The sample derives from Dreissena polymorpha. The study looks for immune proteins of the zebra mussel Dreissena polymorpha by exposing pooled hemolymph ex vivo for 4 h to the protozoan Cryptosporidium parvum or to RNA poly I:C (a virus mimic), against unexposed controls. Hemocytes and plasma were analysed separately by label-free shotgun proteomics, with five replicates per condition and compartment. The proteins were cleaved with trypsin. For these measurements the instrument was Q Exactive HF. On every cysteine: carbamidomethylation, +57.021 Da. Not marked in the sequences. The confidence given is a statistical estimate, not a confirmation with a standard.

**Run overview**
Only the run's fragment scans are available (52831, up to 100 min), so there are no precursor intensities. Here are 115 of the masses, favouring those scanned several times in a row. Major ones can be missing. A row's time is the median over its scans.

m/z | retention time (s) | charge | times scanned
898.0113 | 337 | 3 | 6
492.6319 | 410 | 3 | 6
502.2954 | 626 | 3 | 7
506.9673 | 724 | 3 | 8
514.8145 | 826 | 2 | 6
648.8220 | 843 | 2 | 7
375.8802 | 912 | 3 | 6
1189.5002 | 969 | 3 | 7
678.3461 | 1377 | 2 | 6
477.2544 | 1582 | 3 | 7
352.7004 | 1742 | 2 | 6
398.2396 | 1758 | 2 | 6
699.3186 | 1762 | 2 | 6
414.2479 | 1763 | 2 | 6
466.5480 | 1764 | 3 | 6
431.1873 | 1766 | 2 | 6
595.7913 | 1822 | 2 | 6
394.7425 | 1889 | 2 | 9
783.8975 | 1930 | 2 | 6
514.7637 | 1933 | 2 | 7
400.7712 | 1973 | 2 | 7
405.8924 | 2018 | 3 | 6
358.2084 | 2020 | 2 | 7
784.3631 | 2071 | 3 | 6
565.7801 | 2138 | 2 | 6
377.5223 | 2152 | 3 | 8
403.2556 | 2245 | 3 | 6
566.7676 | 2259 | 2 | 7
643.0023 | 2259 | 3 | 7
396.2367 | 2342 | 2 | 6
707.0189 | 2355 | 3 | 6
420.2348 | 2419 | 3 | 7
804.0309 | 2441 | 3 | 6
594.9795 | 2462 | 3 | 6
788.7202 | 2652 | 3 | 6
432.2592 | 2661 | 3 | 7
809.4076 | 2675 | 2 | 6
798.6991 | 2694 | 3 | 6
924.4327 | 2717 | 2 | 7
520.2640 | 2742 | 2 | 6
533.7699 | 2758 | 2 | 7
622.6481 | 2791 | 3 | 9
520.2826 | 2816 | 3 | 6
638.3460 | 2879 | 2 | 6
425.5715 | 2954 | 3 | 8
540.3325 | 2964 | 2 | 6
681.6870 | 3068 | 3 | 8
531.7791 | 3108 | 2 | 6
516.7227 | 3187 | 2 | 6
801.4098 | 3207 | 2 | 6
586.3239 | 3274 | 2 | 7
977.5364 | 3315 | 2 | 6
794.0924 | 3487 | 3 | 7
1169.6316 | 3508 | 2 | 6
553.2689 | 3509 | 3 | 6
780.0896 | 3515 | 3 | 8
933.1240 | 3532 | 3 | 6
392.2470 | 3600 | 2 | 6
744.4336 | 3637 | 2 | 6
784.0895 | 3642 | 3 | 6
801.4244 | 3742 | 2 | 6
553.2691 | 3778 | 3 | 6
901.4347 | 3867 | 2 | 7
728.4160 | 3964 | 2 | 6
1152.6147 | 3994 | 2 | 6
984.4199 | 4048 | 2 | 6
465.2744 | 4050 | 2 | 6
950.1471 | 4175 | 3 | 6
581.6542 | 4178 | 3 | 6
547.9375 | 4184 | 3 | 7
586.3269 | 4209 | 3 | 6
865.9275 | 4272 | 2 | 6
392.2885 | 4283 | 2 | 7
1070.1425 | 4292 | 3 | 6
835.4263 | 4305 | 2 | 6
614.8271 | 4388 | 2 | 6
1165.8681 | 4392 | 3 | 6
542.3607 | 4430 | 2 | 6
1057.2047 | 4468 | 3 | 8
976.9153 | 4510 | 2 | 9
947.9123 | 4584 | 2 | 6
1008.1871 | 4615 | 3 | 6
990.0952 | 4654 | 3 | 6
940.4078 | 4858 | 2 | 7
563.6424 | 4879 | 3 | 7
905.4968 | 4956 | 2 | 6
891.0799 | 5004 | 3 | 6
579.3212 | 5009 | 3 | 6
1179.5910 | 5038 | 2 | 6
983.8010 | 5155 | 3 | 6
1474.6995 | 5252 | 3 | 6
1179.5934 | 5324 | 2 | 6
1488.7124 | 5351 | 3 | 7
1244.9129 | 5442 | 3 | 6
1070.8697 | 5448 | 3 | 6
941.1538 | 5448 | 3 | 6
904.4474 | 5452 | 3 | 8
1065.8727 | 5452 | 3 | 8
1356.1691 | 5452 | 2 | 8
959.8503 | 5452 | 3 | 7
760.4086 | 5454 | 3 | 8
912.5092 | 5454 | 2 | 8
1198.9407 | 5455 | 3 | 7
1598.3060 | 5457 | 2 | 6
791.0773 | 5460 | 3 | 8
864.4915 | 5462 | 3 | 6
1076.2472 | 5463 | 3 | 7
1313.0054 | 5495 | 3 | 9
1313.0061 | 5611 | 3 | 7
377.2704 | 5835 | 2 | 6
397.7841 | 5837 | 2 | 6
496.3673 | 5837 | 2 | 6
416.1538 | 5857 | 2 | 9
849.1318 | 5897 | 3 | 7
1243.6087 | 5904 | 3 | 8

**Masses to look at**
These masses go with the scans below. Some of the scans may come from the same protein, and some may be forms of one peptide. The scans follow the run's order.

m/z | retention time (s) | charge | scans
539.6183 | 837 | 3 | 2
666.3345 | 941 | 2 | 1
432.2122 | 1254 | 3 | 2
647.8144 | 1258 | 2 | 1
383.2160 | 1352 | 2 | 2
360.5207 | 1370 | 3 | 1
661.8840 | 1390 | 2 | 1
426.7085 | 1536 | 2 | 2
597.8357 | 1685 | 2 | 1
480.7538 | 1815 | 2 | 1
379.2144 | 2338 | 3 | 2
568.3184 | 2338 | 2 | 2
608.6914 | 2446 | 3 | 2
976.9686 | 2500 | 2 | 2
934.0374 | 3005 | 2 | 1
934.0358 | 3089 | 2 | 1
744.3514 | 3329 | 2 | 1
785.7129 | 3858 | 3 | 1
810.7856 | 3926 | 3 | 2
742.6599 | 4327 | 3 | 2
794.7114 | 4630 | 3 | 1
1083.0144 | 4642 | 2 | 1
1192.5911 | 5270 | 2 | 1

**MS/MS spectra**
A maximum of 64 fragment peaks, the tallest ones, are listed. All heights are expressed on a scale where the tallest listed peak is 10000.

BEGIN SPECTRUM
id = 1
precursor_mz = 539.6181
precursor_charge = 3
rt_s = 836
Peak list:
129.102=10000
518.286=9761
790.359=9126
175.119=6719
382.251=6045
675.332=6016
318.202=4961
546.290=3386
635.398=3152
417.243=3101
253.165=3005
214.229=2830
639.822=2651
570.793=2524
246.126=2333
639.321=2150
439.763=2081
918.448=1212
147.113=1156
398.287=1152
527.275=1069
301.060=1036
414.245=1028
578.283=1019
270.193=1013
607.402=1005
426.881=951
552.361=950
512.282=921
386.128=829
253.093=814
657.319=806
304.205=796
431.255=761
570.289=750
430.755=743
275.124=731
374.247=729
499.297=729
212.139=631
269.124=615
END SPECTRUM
Assigned peaks: y1 +R 175.119, y3 +LE 417.243, y4 +E 546.290, y5 +E 675.332, y6 +D 790.359, y7 +K 918.448, b2 +LR 270.193, b3 +K 398.287, b5 +PG 552.361, b7^2 +M(+15.99)K 414.245, y5-18 657.319, b2-17 253.165, b6-64 635.398, b9-18^2 527.275, precursor-64^3 518.286
Call: LRKPGM(+15.99)KDEELER, 99%
Source protein: Transglutaminase-like domain-containing protein (DPMN_165243, A0A9D4EVQ6)

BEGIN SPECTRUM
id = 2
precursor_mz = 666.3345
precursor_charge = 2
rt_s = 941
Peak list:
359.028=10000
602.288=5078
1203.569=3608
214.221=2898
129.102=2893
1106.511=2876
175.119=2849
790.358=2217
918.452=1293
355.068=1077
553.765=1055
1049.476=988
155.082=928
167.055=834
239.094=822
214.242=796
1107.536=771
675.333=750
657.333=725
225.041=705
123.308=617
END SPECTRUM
Compared with scan 1, this peptide measures about 285.18 Da lighter. The peaks in common include that scan's y1, y5, y6 and y7.
Assigned peaks: y1 +R 175.119, y5 675.333, y6 +D 790.358, y7 +K 918.452, y9 +GM 1106.511, y9^2 553.765, y10 +P 1203.569, y10^2 602.288, b6 657.333, int. PG 155.082
Call: KPGMKDEELER, 99%
Source protein: Transglutaminase-like domain-containing protein (DPMN_165243, A0A9D4EVQ6)

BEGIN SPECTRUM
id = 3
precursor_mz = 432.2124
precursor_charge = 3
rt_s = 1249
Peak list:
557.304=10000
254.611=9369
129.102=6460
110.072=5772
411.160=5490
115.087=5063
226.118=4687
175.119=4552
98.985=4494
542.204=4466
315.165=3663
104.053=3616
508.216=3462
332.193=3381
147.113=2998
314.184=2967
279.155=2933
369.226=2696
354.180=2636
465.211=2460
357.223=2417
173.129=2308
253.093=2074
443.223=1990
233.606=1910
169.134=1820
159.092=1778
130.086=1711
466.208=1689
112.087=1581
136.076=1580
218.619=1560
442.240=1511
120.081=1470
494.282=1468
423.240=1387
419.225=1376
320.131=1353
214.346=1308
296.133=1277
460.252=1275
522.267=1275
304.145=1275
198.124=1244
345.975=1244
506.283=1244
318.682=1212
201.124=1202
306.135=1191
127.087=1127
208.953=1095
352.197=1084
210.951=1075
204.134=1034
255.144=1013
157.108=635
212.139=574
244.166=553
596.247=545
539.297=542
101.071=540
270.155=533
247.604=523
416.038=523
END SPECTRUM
Assigned peaks: y1 +K 147.113, y2 +G 204.134, y3 +Q 332.193, y4 +Q 460.252, y5 +P 557.304, y5^2 279.155, b3 +GTH 296.133, b4 +D 411.160, b5 +M 542.204, b6^2 +P 320.131, y1-18 129.102, y1-17 130.086, y3-18 314.184, y3-17 315.165, y4-18 442.240, y4-17 443.223, int. PQQ 354.180, immonium Q 101.071, immonium M 104.053, immonium H 110.072
Call: GTHDMPVPQQGK, 99%
Source protein: Transglutaminase-like domain-containing protein (DPMN_165243, A0A9D4EVQ6)

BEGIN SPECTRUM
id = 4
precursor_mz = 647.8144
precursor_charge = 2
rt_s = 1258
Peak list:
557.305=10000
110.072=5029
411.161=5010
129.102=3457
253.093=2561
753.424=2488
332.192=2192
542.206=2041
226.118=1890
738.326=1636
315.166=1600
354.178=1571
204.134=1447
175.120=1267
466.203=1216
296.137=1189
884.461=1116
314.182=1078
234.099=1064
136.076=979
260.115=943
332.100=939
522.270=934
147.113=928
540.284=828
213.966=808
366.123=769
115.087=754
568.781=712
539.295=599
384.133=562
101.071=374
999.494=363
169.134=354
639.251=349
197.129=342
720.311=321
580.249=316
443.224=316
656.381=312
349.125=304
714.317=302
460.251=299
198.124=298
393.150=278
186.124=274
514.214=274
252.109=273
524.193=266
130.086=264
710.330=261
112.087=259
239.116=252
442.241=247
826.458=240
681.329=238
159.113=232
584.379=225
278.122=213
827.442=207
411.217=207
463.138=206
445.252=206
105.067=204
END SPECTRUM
Same neutral mass as scan 3, at another charge and at about the same time. The peaks in common include scan 3's b3, b4, b5, y1, y2, y3, y4 and y5.
Assigned peaks: y1 +K 147.113, y2 +G 204.134, y3 +Q 332.192, y4 +Q 460.251, y5 +P 557.305, y6 +V 656.381, y7 +P 753.424, y8 +M 884.461, y9 +D 999.494, y10^2 +H 568.781, b3 +GTH 296.137, b4 +D 411.161, b5 +M 542.206, b6 +P 639.251, b7 +V 738.326, y1-18 129.102, y1-17 130.086, y2-18 186.124, y3-18 314.182, y3-17 315.166, y4-18 442.241, y4-17 443.224, y5-17 540.284, b3-18 278.122, b4-18 393.150, b5-18 524.193, b7-18 720.311, a7 710.330, int. PV-28 169.134, int. PV 197.129, int. PQ-28 198.124, int. PQ 226.118, int. HD 253.093, int. PQQ 354.178, int. HDM 384.133, immonium Q 101.071, immonium H 110.072
Call: GTHDMPVPQQGK, 99%
Source protein: Transglutaminase-like domain-containing protein (DPMN_165243, A0A9D4EVQ6)

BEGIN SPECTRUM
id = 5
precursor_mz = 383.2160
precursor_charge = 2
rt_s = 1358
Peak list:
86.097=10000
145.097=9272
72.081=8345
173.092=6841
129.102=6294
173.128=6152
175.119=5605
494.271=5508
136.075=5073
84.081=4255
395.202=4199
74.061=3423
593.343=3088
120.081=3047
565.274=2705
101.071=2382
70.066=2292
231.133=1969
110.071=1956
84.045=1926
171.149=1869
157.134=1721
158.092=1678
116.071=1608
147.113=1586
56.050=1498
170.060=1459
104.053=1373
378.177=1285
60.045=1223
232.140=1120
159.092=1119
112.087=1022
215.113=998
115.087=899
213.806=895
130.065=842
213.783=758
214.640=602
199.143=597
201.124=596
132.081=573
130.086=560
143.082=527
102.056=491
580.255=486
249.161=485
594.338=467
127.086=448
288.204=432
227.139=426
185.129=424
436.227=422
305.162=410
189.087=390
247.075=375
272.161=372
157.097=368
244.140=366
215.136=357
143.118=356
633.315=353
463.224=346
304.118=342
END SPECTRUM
Assigned peaks: y1 +R 175.119, y2 +G 232.140, y3 +Y 395.202, y4 +V 494.271, y5 +V 593.343, b2 +TA 173.092, b3 +V 272.161, y1-17 158.092, y2-17 215.113, y3-17 378.177, a1 74.061, a2 145.097, int. VV-28 171.149, int. VV 199.143, immonium V 72.081, immonium R-17 112.087, immonium Y 136.075
Call: TAVVYGR, 99%
Source protein: Transglutaminase-like domain-containing protein (DPMN_165243, A0A9D4EVQ6)

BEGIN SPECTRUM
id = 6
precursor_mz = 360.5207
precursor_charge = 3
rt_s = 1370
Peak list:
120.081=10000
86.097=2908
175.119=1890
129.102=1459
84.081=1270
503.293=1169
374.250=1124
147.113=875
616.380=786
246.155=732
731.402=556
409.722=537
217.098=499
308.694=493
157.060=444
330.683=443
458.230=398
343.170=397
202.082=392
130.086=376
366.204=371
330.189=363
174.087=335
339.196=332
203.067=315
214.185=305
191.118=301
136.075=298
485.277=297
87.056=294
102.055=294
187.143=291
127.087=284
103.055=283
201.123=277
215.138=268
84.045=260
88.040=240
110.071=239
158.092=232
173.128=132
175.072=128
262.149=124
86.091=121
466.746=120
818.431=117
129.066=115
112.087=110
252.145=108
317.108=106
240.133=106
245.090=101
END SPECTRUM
Assigned peaks: y1 +R 175.119, y2 +A 246.155, y3 +K 374.250, y4 +E 503.293, y5 +L 616.380, y5^2 308.694, y6 +D 731.402, y6^2 366.204, y7 +S 818.431, y7^2 409.722, y8^2 +N 466.746, y1-17 158.092, y4-18 485.277, y8-17^2 458.230, b2-17 245.090, int. NS-28 174.087, int. SD-28 175.072, int. NS 202.082, int. SD 203.067, int. NSD 317.108, immonium E-18 84.045, immonium K-17 84.081, immonium L/I 86.097, immonium N 87.056, immonium D 88.040, immonium E 102.055, immonium R-17 112.087, immonium F 120.081
Call: FNSDLEKAR, 99%
Source protein: Transglutaminase-like domain-containing protein (DPMN_165243, A0A9D4EVQ6)

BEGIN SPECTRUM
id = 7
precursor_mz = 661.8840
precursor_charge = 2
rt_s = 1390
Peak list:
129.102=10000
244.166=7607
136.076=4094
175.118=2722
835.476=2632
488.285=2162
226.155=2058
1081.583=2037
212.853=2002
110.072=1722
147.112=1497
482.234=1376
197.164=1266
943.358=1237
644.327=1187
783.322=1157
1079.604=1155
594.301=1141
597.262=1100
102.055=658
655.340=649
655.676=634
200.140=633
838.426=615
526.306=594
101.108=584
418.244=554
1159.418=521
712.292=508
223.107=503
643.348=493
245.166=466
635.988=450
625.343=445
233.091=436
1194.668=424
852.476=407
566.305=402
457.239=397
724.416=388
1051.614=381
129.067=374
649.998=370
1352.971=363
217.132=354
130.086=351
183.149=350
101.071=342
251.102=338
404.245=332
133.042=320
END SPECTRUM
Assigned peaks: y1 +K 147.112, y2 +P 244.166, y4 +PF 488.285, y5 +H 625.343, y6 +V 724.416, y7 +Q 852.476, y9 +TQ 1081.583, y10 +I 1194.668, b7 835.476, b7^2 418.244, b9 +PF 1079.604, y1-18 129.102, y1-17 130.086, y2-18 226.155, a1 101.108, a9 1051.614, int. TQQV 457.239, immonium Q 101.071, immonium H 110.072
Call: KITQQVHPFPK, 99%
Source protein: Transglutaminase-like domain-containing protein (DPMN_165243, A0A9D4EVQ6)

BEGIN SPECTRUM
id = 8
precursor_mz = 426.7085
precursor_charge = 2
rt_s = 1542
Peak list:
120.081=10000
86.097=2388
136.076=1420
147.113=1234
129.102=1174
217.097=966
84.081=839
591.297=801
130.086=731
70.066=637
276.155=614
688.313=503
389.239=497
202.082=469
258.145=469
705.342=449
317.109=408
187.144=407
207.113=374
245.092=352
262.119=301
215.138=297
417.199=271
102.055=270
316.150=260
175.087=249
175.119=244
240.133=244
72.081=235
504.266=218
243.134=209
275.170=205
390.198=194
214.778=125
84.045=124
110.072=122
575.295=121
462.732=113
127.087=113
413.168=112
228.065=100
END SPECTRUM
Assigned peaks: y1 +K 147.113, y2 +E 276.155, y3 +L 389.239, y4 +D 504.266, y5 +S 591.297, y6 +N 705.342, b2 +FN 262.119, y1-18 129.102, y1-17 130.086, y2-18 258.145, y6-17 688.313, b2-17 245.092, int. NS 202.082, int. LE-28 215.138, int. LE 243.134, int. SDL 316.150, int. NSD 317.109, immonium E-18 84.045, immonium K-17 84.081, immonium L/I 86.097, immonium E 102.055, immonium F 120.081
Call: FNSDLEK, 50% or FNSDIEK, 50%
Leucine and isoleucine cannot be told apart here.
Source protein: Transglutaminase-like domain-containing protein (DPMN_165243, A0A9D4EVQ6)

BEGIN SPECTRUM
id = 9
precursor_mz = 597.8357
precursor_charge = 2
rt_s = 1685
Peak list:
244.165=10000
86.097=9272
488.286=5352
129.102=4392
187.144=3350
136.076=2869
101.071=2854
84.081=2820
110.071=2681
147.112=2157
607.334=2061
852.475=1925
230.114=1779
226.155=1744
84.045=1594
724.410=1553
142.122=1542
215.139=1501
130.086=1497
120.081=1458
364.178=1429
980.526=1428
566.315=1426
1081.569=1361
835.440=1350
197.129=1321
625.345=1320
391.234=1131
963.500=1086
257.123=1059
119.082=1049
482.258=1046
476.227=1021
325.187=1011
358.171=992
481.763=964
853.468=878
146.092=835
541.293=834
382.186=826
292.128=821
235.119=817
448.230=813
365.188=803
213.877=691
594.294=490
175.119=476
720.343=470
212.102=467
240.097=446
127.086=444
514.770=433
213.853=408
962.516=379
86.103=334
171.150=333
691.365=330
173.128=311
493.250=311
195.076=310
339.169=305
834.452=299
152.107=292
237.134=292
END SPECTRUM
Against scan 7, this peptide measures about 128.10 Da lighter. Recurring here: scan 7's y1, y2, y4, y5, y6, y7 and y9.
Assigned peaks: y1 +K 147.112, y2 +P 244.165, y3 +F 391.234, y4 +P 488.286, y5 +H 625.345, y6 +V 724.410, y7 +Q 852.475, y8 +Q 980.526, y9 +T 1081.569, y9^2 541.293, b2 +IT 215.139, y1-18 129.102, y1-17 130.086, y2-18 226.155, y7-17 835.440, y8-17 963.500, y8-17^2 482.258, b2-18 197.129, b3-18 325.187, a2 187.144, int. TQ-18 212.102, int. TQ 230.114, int. HP 235.119, int. VH 237.134, int. QQ 257.123, int. TQQ 358.171, int. HPF 382.186, int. QQVH 493.250, immonium Q-17 84.045, immonium K-17 84.081, immonium L/I 86.097, immonium Q 101.071, immonium H 110.071, immonium F 120.081
Call: ITQQVHPFPK, 99%
Source protein: Transglutaminase-like domain-containing protein (DPMN_165243, A0A9D4EVQ6)

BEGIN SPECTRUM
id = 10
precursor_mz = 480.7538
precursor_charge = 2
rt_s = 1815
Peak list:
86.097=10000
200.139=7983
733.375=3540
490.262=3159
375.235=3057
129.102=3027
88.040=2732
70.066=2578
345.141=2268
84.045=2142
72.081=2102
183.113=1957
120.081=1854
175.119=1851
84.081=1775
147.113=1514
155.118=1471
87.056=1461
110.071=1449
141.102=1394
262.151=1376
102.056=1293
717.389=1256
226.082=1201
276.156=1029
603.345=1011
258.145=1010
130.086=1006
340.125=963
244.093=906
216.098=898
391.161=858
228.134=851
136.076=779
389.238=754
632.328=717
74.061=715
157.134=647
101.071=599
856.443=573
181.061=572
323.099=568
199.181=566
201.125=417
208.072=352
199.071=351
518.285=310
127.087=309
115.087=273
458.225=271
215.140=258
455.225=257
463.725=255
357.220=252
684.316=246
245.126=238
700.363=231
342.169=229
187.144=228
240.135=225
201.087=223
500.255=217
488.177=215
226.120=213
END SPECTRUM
Assigned peaks: y1 +K 147.113, y2 +E 276.156, y3 +I 389.238, y4 +E 518.285, y5 +N 632.328, y6 +T 733.375, b2 +NI 228.134, y1-18 129.102, y1-17 130.086, y2-18 258.145, a1 87.056, a2 200.139, int. TNE 345.141, int. ITNE 458.225, immonium T 74.061, immonium E-18 84.045, immonium K-17 84.081, immonium L/I 86.097, immonium E 102.056
Call: NITNEIEK, 95%
Source protein: Transglutaminase-like domain-containing protein (DPMN_165243, A0A9D4EVQ6)

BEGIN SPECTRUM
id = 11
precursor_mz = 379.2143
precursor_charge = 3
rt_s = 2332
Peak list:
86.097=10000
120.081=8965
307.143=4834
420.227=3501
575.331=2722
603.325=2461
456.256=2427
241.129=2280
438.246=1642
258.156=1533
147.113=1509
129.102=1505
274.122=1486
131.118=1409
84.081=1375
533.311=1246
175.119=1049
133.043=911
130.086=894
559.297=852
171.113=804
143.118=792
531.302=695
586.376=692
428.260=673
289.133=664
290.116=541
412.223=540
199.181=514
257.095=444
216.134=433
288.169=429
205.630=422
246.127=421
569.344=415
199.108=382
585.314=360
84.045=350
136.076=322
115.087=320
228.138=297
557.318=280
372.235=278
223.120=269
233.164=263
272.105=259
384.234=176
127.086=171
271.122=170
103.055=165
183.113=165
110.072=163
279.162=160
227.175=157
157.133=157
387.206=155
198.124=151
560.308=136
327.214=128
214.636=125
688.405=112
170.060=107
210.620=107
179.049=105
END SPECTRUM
Assigned peaks: y1 +K 147.113, y2 +C 307.143, y3 +L 420.227, y3^2 210.620, y4 +I 533.311, b2 +TR 258.156, b4 +PT 456.256, b5 +F 603.325, y1-18 129.102, y1-17 130.086, y2-18 289.133, y2-17 290.116, b2-17 241.129, b4-18 438.246, b5-18 585.314, a3 327.214, a4 428.260, a5 575.331, int. PT-28 171.113, int. PT 199.108, int. IL-28 199.181, int. IL 227.175, int. LC-28 246.127, int. LC 274.122, int. ILC 387.206, immonium K-17 84.081, immonium L/I 86.097, immonium F 120.081, immonium C(cam) 133.043
Call: TRPTFILCK, 99%
Source protein: Transglutaminase-like domain-containing protein (DPMN_165243, A0A9D4EVQ6)

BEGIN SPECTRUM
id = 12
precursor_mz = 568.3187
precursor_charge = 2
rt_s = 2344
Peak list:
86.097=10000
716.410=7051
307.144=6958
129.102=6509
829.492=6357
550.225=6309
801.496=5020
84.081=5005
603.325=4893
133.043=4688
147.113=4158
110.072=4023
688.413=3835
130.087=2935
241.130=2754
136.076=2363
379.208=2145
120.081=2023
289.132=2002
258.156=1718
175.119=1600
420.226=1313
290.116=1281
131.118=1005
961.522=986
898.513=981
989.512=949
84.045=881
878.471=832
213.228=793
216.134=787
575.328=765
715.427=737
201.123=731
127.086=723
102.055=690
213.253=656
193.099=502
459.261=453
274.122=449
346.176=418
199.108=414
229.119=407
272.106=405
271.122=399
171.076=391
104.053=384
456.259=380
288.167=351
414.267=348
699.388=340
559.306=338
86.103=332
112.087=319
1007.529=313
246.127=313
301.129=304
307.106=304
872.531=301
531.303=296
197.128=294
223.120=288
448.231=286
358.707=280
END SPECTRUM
The same neutral mass as scan 11, in a different charge state and at about the same time. Shared peaks include scan 11's b2, b4, b5, y1, y2 and y3.
Assigned peaks: y1 +K 147.113, y2 +C 307.144, y3 +L 420.226, b2 +TR 258.156, b4 +PT 456.259, b5 +F 603.325, b6 +I 716.410, b6^2 358.707, b7 +L 829.492, y1-18 129.102, y1-17 130.087, y2-18 289.132, y2-17 290.116, b2-17 241.130, b6-17 699.388, a5 575.328, a6 688.413, a7 801.496, int. PT 199.108, int. LC-28 246.127, int. LC 274.122, int. PTF 346.176, int. PTFI 459.261, immonium K-17 84.081, immonium L/I 86.097, immonium R-17 112.087, immonium F 120.081, immonium C(cam) 133.043
Call: TRPTFILCK, 99%
Source protein: Transglutaminase-like domain-containing protein (DPMN_165243, A0A9D4EVQ6)

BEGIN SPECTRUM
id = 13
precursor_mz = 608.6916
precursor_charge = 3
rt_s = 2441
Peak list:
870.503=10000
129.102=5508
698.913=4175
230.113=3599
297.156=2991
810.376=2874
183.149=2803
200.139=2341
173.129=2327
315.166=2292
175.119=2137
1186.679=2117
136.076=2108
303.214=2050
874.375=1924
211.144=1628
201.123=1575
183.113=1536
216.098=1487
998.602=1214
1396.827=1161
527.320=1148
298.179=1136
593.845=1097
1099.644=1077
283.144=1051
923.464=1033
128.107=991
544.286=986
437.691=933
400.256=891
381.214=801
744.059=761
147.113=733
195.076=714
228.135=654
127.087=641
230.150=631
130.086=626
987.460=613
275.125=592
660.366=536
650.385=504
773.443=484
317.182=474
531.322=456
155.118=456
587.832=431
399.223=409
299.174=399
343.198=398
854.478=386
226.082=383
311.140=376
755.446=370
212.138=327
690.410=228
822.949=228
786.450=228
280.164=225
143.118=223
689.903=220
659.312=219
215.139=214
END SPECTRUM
Assigned peaks: y1 +R 175.119, y2 +K 303.214, y4 +VE 531.322, y5 +E 660.366, y6 +I 773.443, y7 +P 870.503, y8 +K 998.602, y9 +T 1099.644, y10 +S 1186.679, y10^2 593.845, y11^2 +I 650.385, y12 +P 1396.827, y12^2 698.913, y13^2 +I 755.446, b2 +VT 201.123, b3 +N 315.166, y12-18^2 689.903, y15-17^2 854.478, b2-18 183.113, b3-18 297.156, a2 173.129, int. IP-28 183.149, int. NI-28 200.139, int. IP 211.144, int. TK-18 212.138, int. TN 216.098, int. NI 228.135, int. TK 230.150, int. STK 317.182, int. PIST 399.223, int. PISTK 527.320, y12-18^2 isotope 690.410
Call: VTNIPISTKPIEVEKR, 99%
Source protein: Transglutaminase-like domain-containing protein (DPMN_165243, A0A9D4EVQ6)

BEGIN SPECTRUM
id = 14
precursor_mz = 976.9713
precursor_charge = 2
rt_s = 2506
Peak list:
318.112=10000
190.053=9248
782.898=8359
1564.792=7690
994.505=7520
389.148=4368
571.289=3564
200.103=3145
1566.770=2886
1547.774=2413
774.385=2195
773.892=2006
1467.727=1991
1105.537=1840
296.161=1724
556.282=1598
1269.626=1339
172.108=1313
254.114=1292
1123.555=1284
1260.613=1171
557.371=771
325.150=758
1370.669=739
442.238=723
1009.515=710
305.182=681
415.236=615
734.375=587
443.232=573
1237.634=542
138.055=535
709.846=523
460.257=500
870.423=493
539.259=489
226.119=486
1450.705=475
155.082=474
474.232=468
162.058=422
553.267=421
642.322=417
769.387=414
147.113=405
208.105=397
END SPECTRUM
Assigned peaks: y1 +K 147.113, y3 +GT 305.182, y4 +H 442.238, y5 +N 556.282, y7 +NV 769.387, y9 +PQ 994.505, y11 +FQ 1269.626, y12 +T 1370.669, y13 +P 1467.727, y13^2 734.375, y14 +P 1564.792, y14^2 782.898, b1 +(+42.01)-M(+15.99) 190.053, b2 +Q 318.112, b3 +A 389.148, y5-17 539.259, y10-17 1105.537, y10-17^2 553.267, y13-17 1450.705, y14-17 1547.774, y14-18^2 773.892, y14-17^2 774.385, b2-64 254.114, b3-64 325.150, a1 162.058, int. QA-28 172.108, int. QA 200.103, int. QP 226.119, int. PPT 296.161, int. PTFQ 474.232, int. PPTFQ 571.289
Call: (+42.01)-M(+15.99)QAPPTFQPQNVNHGTK, 99%
Source protein: Transglutaminase-like domain-containing protein (DPMN_165243, A0A9D4EVQ6)

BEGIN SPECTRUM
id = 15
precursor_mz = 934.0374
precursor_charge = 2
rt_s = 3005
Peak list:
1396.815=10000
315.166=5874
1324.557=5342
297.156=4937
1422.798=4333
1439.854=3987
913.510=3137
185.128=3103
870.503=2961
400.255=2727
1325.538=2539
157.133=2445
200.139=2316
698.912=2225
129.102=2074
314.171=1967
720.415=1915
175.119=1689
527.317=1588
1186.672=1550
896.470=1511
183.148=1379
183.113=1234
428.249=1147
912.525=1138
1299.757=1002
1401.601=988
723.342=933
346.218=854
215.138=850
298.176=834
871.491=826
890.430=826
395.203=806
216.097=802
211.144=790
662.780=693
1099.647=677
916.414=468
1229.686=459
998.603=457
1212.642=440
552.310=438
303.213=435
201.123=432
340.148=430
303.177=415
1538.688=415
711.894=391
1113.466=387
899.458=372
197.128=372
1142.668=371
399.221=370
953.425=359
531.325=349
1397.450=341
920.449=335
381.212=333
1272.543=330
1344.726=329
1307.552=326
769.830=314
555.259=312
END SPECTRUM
Assigned peaks: no assignments
Call: no peptide assigned

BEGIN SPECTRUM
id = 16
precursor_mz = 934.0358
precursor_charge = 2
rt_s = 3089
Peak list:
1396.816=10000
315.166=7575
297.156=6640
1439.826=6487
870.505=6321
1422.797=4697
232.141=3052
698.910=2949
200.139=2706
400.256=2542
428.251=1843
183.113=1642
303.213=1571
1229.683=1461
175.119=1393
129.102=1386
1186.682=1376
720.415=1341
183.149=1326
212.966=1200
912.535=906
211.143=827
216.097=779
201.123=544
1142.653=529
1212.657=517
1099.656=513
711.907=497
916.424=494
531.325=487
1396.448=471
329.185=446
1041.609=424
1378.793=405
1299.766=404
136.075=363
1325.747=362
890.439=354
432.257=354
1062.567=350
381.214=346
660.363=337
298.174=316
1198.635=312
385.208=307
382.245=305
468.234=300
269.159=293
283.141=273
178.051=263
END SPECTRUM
Against scan 13, the neutral mass is about 43.00 Da heavier. The peaks in common include that scan's b2, b3, y1, y2, y4, y5 and y7. Moved by the same mass, divided by the ion's charge: that scan's y8 to 1041.609, y9 to 1142.653, y10 to 1229.683, y12 to 1439.826, y12^2 to 720.415.
Assigned peaks: y1 +R 175.119, y2 +K 303.213, y3 +E 432.257, y4 +V 531.325, y5 +E 660.363, y7 +PI 870.505, y8 +K(+43.01) 1041.609, y9 +T 1142.653, y10 +S 1229.683, y12 +PI 1439.826, y12^2 720.415, b2 +VT 201.123, b3 +N 315.166, b4 +I 428.251, y10-17 1212.657, y11-17 1325.747, y12-17 1422.797, y12-17^2 711.907, b2-18 183.113, b3-18 297.156, a4 400.256, int. IP-28 183.149, int. IP 211.143, int. TN 216.097, int. K(+43.01)P 269.159, int. PIS 298.174, int. TNI 329.185, int. K(+43.01)PI 382.245
Call: VTNIPISTK(+43.01)PIEVEKR, 90%
Source protein: Transglutaminase-like domain-containing protein (DPMN_165243, A0A9D4EVQ6)

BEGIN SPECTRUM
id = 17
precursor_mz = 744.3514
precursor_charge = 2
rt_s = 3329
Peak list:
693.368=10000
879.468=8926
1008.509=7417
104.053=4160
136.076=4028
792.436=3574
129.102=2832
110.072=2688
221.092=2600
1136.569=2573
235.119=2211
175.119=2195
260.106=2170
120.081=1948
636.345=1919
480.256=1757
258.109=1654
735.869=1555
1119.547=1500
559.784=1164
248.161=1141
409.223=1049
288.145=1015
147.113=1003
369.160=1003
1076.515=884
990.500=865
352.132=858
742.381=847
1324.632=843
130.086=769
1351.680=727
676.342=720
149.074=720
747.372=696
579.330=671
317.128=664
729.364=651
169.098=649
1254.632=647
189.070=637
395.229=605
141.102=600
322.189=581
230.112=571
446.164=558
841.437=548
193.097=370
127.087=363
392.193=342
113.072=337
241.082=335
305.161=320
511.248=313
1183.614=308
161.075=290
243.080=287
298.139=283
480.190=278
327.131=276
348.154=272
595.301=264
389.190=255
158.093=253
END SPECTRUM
Assigned peaks: y1 +R 175.119, y2 +F 322.189, y3 +S 409.223, y4 +A 480.256, y5 +V 579.330, y6 +G 636.345, y7 +G 693.368, y8 +V 792.436, y9 +S 879.468, y10 +E 1008.509, y11 +Q 1136.569, y13 +GM 1324.632, b2 +YG 221.092, b3 +M 352.132, b4 +Q 480.190, y1-17 158.093, y2-17 305.161, y3-17 392.193, y7-17 676.342, y10-18 990.500, y11-17 1119.547, y11-18^2 559.784, a2 193.097, int. GM-28 161.075, int. GM 189.070, int. QE-28 230.112, int. QE 258.109, int. MQ 260.106, int. GMQ 317.128, immonium M 104.053, immonium F 120.081, immonium Y 136.076
Call: YGMQESVGGVASFR, 99%
Source protein: Transglutaminase-like domain-containing protein (DPMN_165243, A0A9D4EVQ6)
Probably mixed in: HPAENVVFAEFTK, charge 2, m/z 744.88; its peaks: y1 147.113, b2 235.119, y2 248.161, y3 395.229, y6 742.381, y11 1254.632, y12 1351.680

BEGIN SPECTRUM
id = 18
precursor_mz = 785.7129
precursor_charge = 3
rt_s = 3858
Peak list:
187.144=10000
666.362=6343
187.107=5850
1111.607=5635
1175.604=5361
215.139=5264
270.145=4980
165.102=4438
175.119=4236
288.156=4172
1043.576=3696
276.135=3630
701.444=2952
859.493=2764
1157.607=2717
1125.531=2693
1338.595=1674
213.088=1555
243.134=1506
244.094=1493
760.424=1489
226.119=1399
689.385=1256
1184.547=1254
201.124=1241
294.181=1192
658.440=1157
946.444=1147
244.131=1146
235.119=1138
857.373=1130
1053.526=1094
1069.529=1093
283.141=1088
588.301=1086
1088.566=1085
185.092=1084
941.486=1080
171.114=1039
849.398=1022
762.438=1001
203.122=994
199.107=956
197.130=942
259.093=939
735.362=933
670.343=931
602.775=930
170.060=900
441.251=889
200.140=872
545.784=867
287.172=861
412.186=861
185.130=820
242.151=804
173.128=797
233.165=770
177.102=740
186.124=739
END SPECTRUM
Assigned peaks: y2 +FK 294.181, y3 +F 441.251, y5 +PQ 666.362, y7 +M(+15.99)K 941.486, y9 +PH 1175.604, y9^2 588.301, b2 +SV 187.107, b3 +T 288.156, y9-64 1111.607, y18-18^2 1125.531, b3-18 270.145, int. PHM(+15.99)KPQ 735.362
Call: SVTLEEFENMPHM(+15.99)KPQFFK, 90%
Source protein: Transglutaminase-like domain-containing protein (DPMN_165243, A0A9D4EVQ6)

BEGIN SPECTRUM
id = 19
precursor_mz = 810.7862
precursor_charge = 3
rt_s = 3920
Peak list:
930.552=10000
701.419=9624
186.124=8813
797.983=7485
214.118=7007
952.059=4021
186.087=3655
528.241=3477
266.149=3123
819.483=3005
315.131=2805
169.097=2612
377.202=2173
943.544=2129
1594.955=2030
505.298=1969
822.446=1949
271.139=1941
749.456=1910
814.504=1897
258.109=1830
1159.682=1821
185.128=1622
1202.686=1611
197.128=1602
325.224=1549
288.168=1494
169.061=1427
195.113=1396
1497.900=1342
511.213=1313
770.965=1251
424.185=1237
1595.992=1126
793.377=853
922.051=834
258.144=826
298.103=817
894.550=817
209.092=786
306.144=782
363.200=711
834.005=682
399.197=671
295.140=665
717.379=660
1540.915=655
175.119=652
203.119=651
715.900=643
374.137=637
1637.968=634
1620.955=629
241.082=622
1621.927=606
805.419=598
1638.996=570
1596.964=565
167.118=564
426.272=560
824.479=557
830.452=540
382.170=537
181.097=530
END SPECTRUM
Assigned peaks: y3 +TEK 377.202, y4 +K 505.298, y6 +PV 701.419, y7 +I 814.504, y13 1540.915, y13^2 770.965, y14 +P 1637.968, y14^2 819.483, y17^2 +PPA 952.059, b2 +NV 214.118, b3 +G 271.139, b4 +Q 399.197, b5 +E 528.241, b8 +PPA 793.377, y2-18 258.144, y14-17 1620.955, y17-17^2 943.544, b4-17 382.170, b5-17 511.213, a2 186.124, int. PP-28 167.118, int. PA 169.097, int. GQ 186.087, int. PP 195.113, int. PV 197.128, int. QE 258.109, int. PPA 266.149, int. GQE 315.131, int. PVK 325.224, int. PPAP 363.200, int. PVKT 426.272
Call: NVGQEPPAPPPTFK(+43.01)LIPVKTEK, 30%
Source protein: Transglutaminase-like domain-containing protein (DPMN_165243, A0A9D4EVQ6), if the peptide is right

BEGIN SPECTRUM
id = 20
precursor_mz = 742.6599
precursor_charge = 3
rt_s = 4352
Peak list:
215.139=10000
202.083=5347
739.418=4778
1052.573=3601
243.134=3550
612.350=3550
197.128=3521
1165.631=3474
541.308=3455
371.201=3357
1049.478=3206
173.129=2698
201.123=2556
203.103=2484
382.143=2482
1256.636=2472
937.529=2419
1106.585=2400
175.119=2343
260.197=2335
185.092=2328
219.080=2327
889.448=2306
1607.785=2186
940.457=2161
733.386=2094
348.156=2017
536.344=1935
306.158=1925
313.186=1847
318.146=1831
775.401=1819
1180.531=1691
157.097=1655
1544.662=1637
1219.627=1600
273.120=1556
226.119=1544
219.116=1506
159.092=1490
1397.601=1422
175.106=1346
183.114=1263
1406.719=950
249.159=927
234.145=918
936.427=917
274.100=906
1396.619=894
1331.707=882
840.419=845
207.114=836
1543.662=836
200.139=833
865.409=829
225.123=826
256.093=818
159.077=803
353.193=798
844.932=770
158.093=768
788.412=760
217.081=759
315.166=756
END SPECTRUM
Assigned peaks: y2 +SK 234.145, y3 +H 371.201, y5 +GL 541.308, y6 +A 612.350, y7 +Y 775.401, y8 +N 889.448, y9 +C 1049.478, y10 +M 1180.531, y12 +DT 1396.619, y13 +F 1543.662, b2 +TT 203.103, y3-18 353.193, b2-18 185.092, b3-18 348.156, a2 175.106, int. AM(+15.99)V 318.146, int. YAM(+15.99) 382.143
Call: TTYAM(+15.99)VFDTMCNYAGLHSK, 98%
Source protein: Transglutaminase-like domain-containing protein (DPMN_165243, A0A9D4EVQ6)

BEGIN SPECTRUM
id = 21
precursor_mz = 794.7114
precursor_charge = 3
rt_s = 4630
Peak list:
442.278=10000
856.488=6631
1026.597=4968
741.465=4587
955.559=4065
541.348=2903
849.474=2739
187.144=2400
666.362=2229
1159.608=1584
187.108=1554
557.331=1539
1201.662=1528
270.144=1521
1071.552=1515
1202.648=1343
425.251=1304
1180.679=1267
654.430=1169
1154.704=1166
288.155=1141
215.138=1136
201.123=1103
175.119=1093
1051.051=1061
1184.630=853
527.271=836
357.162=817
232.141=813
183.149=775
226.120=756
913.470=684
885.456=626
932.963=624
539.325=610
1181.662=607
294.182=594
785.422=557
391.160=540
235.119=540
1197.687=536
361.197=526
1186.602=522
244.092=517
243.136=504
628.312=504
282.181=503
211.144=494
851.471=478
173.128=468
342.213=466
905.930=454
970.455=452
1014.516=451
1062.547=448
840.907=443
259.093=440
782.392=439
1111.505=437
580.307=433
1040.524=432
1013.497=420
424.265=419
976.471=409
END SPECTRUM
Assigned peaks: no assignments
Call: unknown

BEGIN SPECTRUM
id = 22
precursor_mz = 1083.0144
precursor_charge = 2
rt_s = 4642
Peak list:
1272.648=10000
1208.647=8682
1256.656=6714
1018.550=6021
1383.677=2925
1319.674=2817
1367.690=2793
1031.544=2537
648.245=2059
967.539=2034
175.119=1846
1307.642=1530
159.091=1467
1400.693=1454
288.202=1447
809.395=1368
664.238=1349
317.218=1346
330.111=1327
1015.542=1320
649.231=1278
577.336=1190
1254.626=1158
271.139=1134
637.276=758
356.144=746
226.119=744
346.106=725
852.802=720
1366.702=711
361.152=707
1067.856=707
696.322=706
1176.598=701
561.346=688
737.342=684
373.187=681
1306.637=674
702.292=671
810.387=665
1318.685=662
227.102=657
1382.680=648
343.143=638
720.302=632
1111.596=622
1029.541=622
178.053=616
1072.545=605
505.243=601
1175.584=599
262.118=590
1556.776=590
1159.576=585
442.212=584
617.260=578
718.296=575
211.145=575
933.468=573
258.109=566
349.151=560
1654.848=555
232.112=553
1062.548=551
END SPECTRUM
Assigned peaks: y3 +GLK 317.218, y5 +LM(+15.99) 577.336, y9 1031.544, y11 +GS 1175.584, y12 +P 1272.648, y13 +Q 1400.693, y15 +GV 1556.776, y9-64 967.539, y11-64 1111.596, y12-64 1208.647, y12-18 1254.626, y13-18 1382.680, y13-17 1383.677, b3-18 330.111, b6-18 648.245, b6-17 649.231, int. NGV 271.139, int. SFN 349.151, int. PEE 356.144, y11 isotope 1176.598
Call: EMSFNGVQPGSPEEVLM(+15.99)GLK, 90%
Source protein: Transglutaminase-like domain-containing protein (DPMN_165243, A0A9D4EVQ6)

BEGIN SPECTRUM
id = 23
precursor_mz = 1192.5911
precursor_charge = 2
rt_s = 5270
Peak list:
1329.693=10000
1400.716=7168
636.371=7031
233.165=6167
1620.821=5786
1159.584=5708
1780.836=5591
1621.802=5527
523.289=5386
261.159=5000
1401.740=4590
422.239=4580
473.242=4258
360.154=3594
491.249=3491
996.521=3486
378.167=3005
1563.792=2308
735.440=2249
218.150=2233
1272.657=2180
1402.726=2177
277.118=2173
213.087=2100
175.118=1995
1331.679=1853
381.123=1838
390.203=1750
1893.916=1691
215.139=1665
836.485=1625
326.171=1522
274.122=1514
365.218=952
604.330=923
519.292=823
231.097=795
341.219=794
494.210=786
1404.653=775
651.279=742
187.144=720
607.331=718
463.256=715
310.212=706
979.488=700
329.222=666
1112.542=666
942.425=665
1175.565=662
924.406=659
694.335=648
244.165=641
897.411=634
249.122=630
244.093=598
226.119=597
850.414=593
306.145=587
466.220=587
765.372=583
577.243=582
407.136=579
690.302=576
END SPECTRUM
Assigned peaks: y2 +AK 218.150, y3 +F 365.218, y4 +G 422.239, y5 +T 523.289, y6 +L 636.371, y7 +V 735.440, y8 +T 836.485, y9 +C 996.521, y10 +Y 1159.584, y11 +L 1272.657, y12 +G 1329.693, y13 +A 1400.716, y14 +Y 1563.792, y15 +G 1620.821, y16 +C 1780.836, y17 +L 1893.916, b2 +IF 261.159, b3 +E 390.203, b4 +T 491.249, b5 +L 604.330, y9-17 979.488, b4-18 473.242, a2 233.165, a4 463.256, int. TL-28 187.144, int. ET-18 213.087, int. TL 215.139, int. ET 231.097, int. FE-28 249.122, int. LC 274.122, int. FE 277.118, int. TGF 306.145, int. FET-18 360.154, int. FET 378.167, int. CGY 381.123, int. LCGY 494.210
Call: IFETLCGYAGLYCTVLTGFAK, 99%
Source protein: Transglutaminase-like domain-containing protein (DPMN_165243, A0A9D4EVQ6)

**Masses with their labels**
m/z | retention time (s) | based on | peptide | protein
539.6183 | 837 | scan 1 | LRKPGM(+15.99)KDEELER | Transglutaminase-like domain-containing protein (A0A9D4EVQ6)
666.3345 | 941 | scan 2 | KPGMKDEELER | Transglutaminase-like domain-containing protein (A0A9D4EVQ6)
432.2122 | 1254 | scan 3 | GTHDMPVPQQGK | Transglutaminase-like domain-containing protein (A0A9D4EVQ6)
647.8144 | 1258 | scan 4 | GTHDMPVPQQGK | Transglutaminase-like domain-containing protein (A0A9D4EVQ6)
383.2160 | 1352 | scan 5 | TAVVYGR | Transglutaminase-like domain-containing protein (A0A9D4EVQ6)
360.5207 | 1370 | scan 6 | FNSDLEKAR | Transglutaminase-like domain-containing protein (A0A9D4EVQ6)
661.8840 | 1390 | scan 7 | KITQQVHPFPK | Transglutaminase-like domain-containing protein (A0A9D4EVQ6)
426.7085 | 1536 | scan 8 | FNSDLEK (I or L uncertain) | Transglutaminase-like domain-containing protein (A0A9D4EVQ6)
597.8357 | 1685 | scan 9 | ITQQVHPFPK | Transglutaminase-like domain-containing protein (A0A9D4EVQ6)
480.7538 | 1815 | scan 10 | NITNEIEK | Transglutaminase-like domain-containing protein (A0A9D4EVQ6)
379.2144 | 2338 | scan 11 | TRPTFILCK | Transglutaminase-like domain-containing protein (A0A9D4EVQ6)
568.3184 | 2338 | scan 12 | TRPTFILCK | Transglutaminase-like domain-containing protein (A0A9D4EVQ6)
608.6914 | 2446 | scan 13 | VTNIPISTKPIEVEKR | Transglutaminase-like domain-containing protein (A0A9D4EVQ6)
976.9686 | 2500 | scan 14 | (+42.01)-M(+15.99)QAPPTFQPQNVNHGTK | Transglutaminase-like domain-containing protein (A0A9D4EVQ6)
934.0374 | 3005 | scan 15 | unlabelled | -
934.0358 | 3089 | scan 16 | VTNIPISTK(+43.01)PIEVEKR | Transglutaminase-like domain-containing protein (A0A9D4EVQ6)
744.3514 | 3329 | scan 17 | YGMQESVGGVASFR | Transglutaminase-like domain-containing protein (A0A9D4EVQ6)
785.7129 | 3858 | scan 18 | SVTLEEFENMPHM(+15.99)KPQFFK | Transglutaminase-like domain-containing protein (A0A9D4EVQ6)
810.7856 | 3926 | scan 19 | NVGQEPPAPPPTFK(+43.01)LIPVKTEK (only a guess) | Transglutaminase-like domain-containing protein (A0A9D4EVQ6), if the peptide is right
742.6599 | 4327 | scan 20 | TTYAM(+15.99)VFDTMCNYAGLHSK | Transglutaminase-like domain-containing protein (A0A9D4EVQ6)
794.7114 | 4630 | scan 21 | unlabelled | -
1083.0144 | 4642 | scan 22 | EMSFNGVQPGSPEEVLM(+15.99)GLK | Transglutaminase-like domain-containing protein (A0A9D4EVQ6)
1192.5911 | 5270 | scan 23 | IFETLCGYAGLYCTVLTGFAK | Transglutaminase-like domain-containing protein (A0A9D4EVQ6)

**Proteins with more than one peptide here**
- Scans 1, 2, 3, 4, 5, 6, 7, 8, 9, 10, 11, 12, 13, 14, 16, 17, 18, 20, 22 and 23: 17 peptides of Transglutaminase-like domain-containing protein (DPMN_165243, A0A9D4EVQ6). These scans cover residues 1-17, 69-77, 118-138, 396-417, 568-595, 674-681, 696-715, 719-737, 827-845, 855-861, 900-913 and 1196-1206 of its 1299 residues. Scan 19 may belong here too.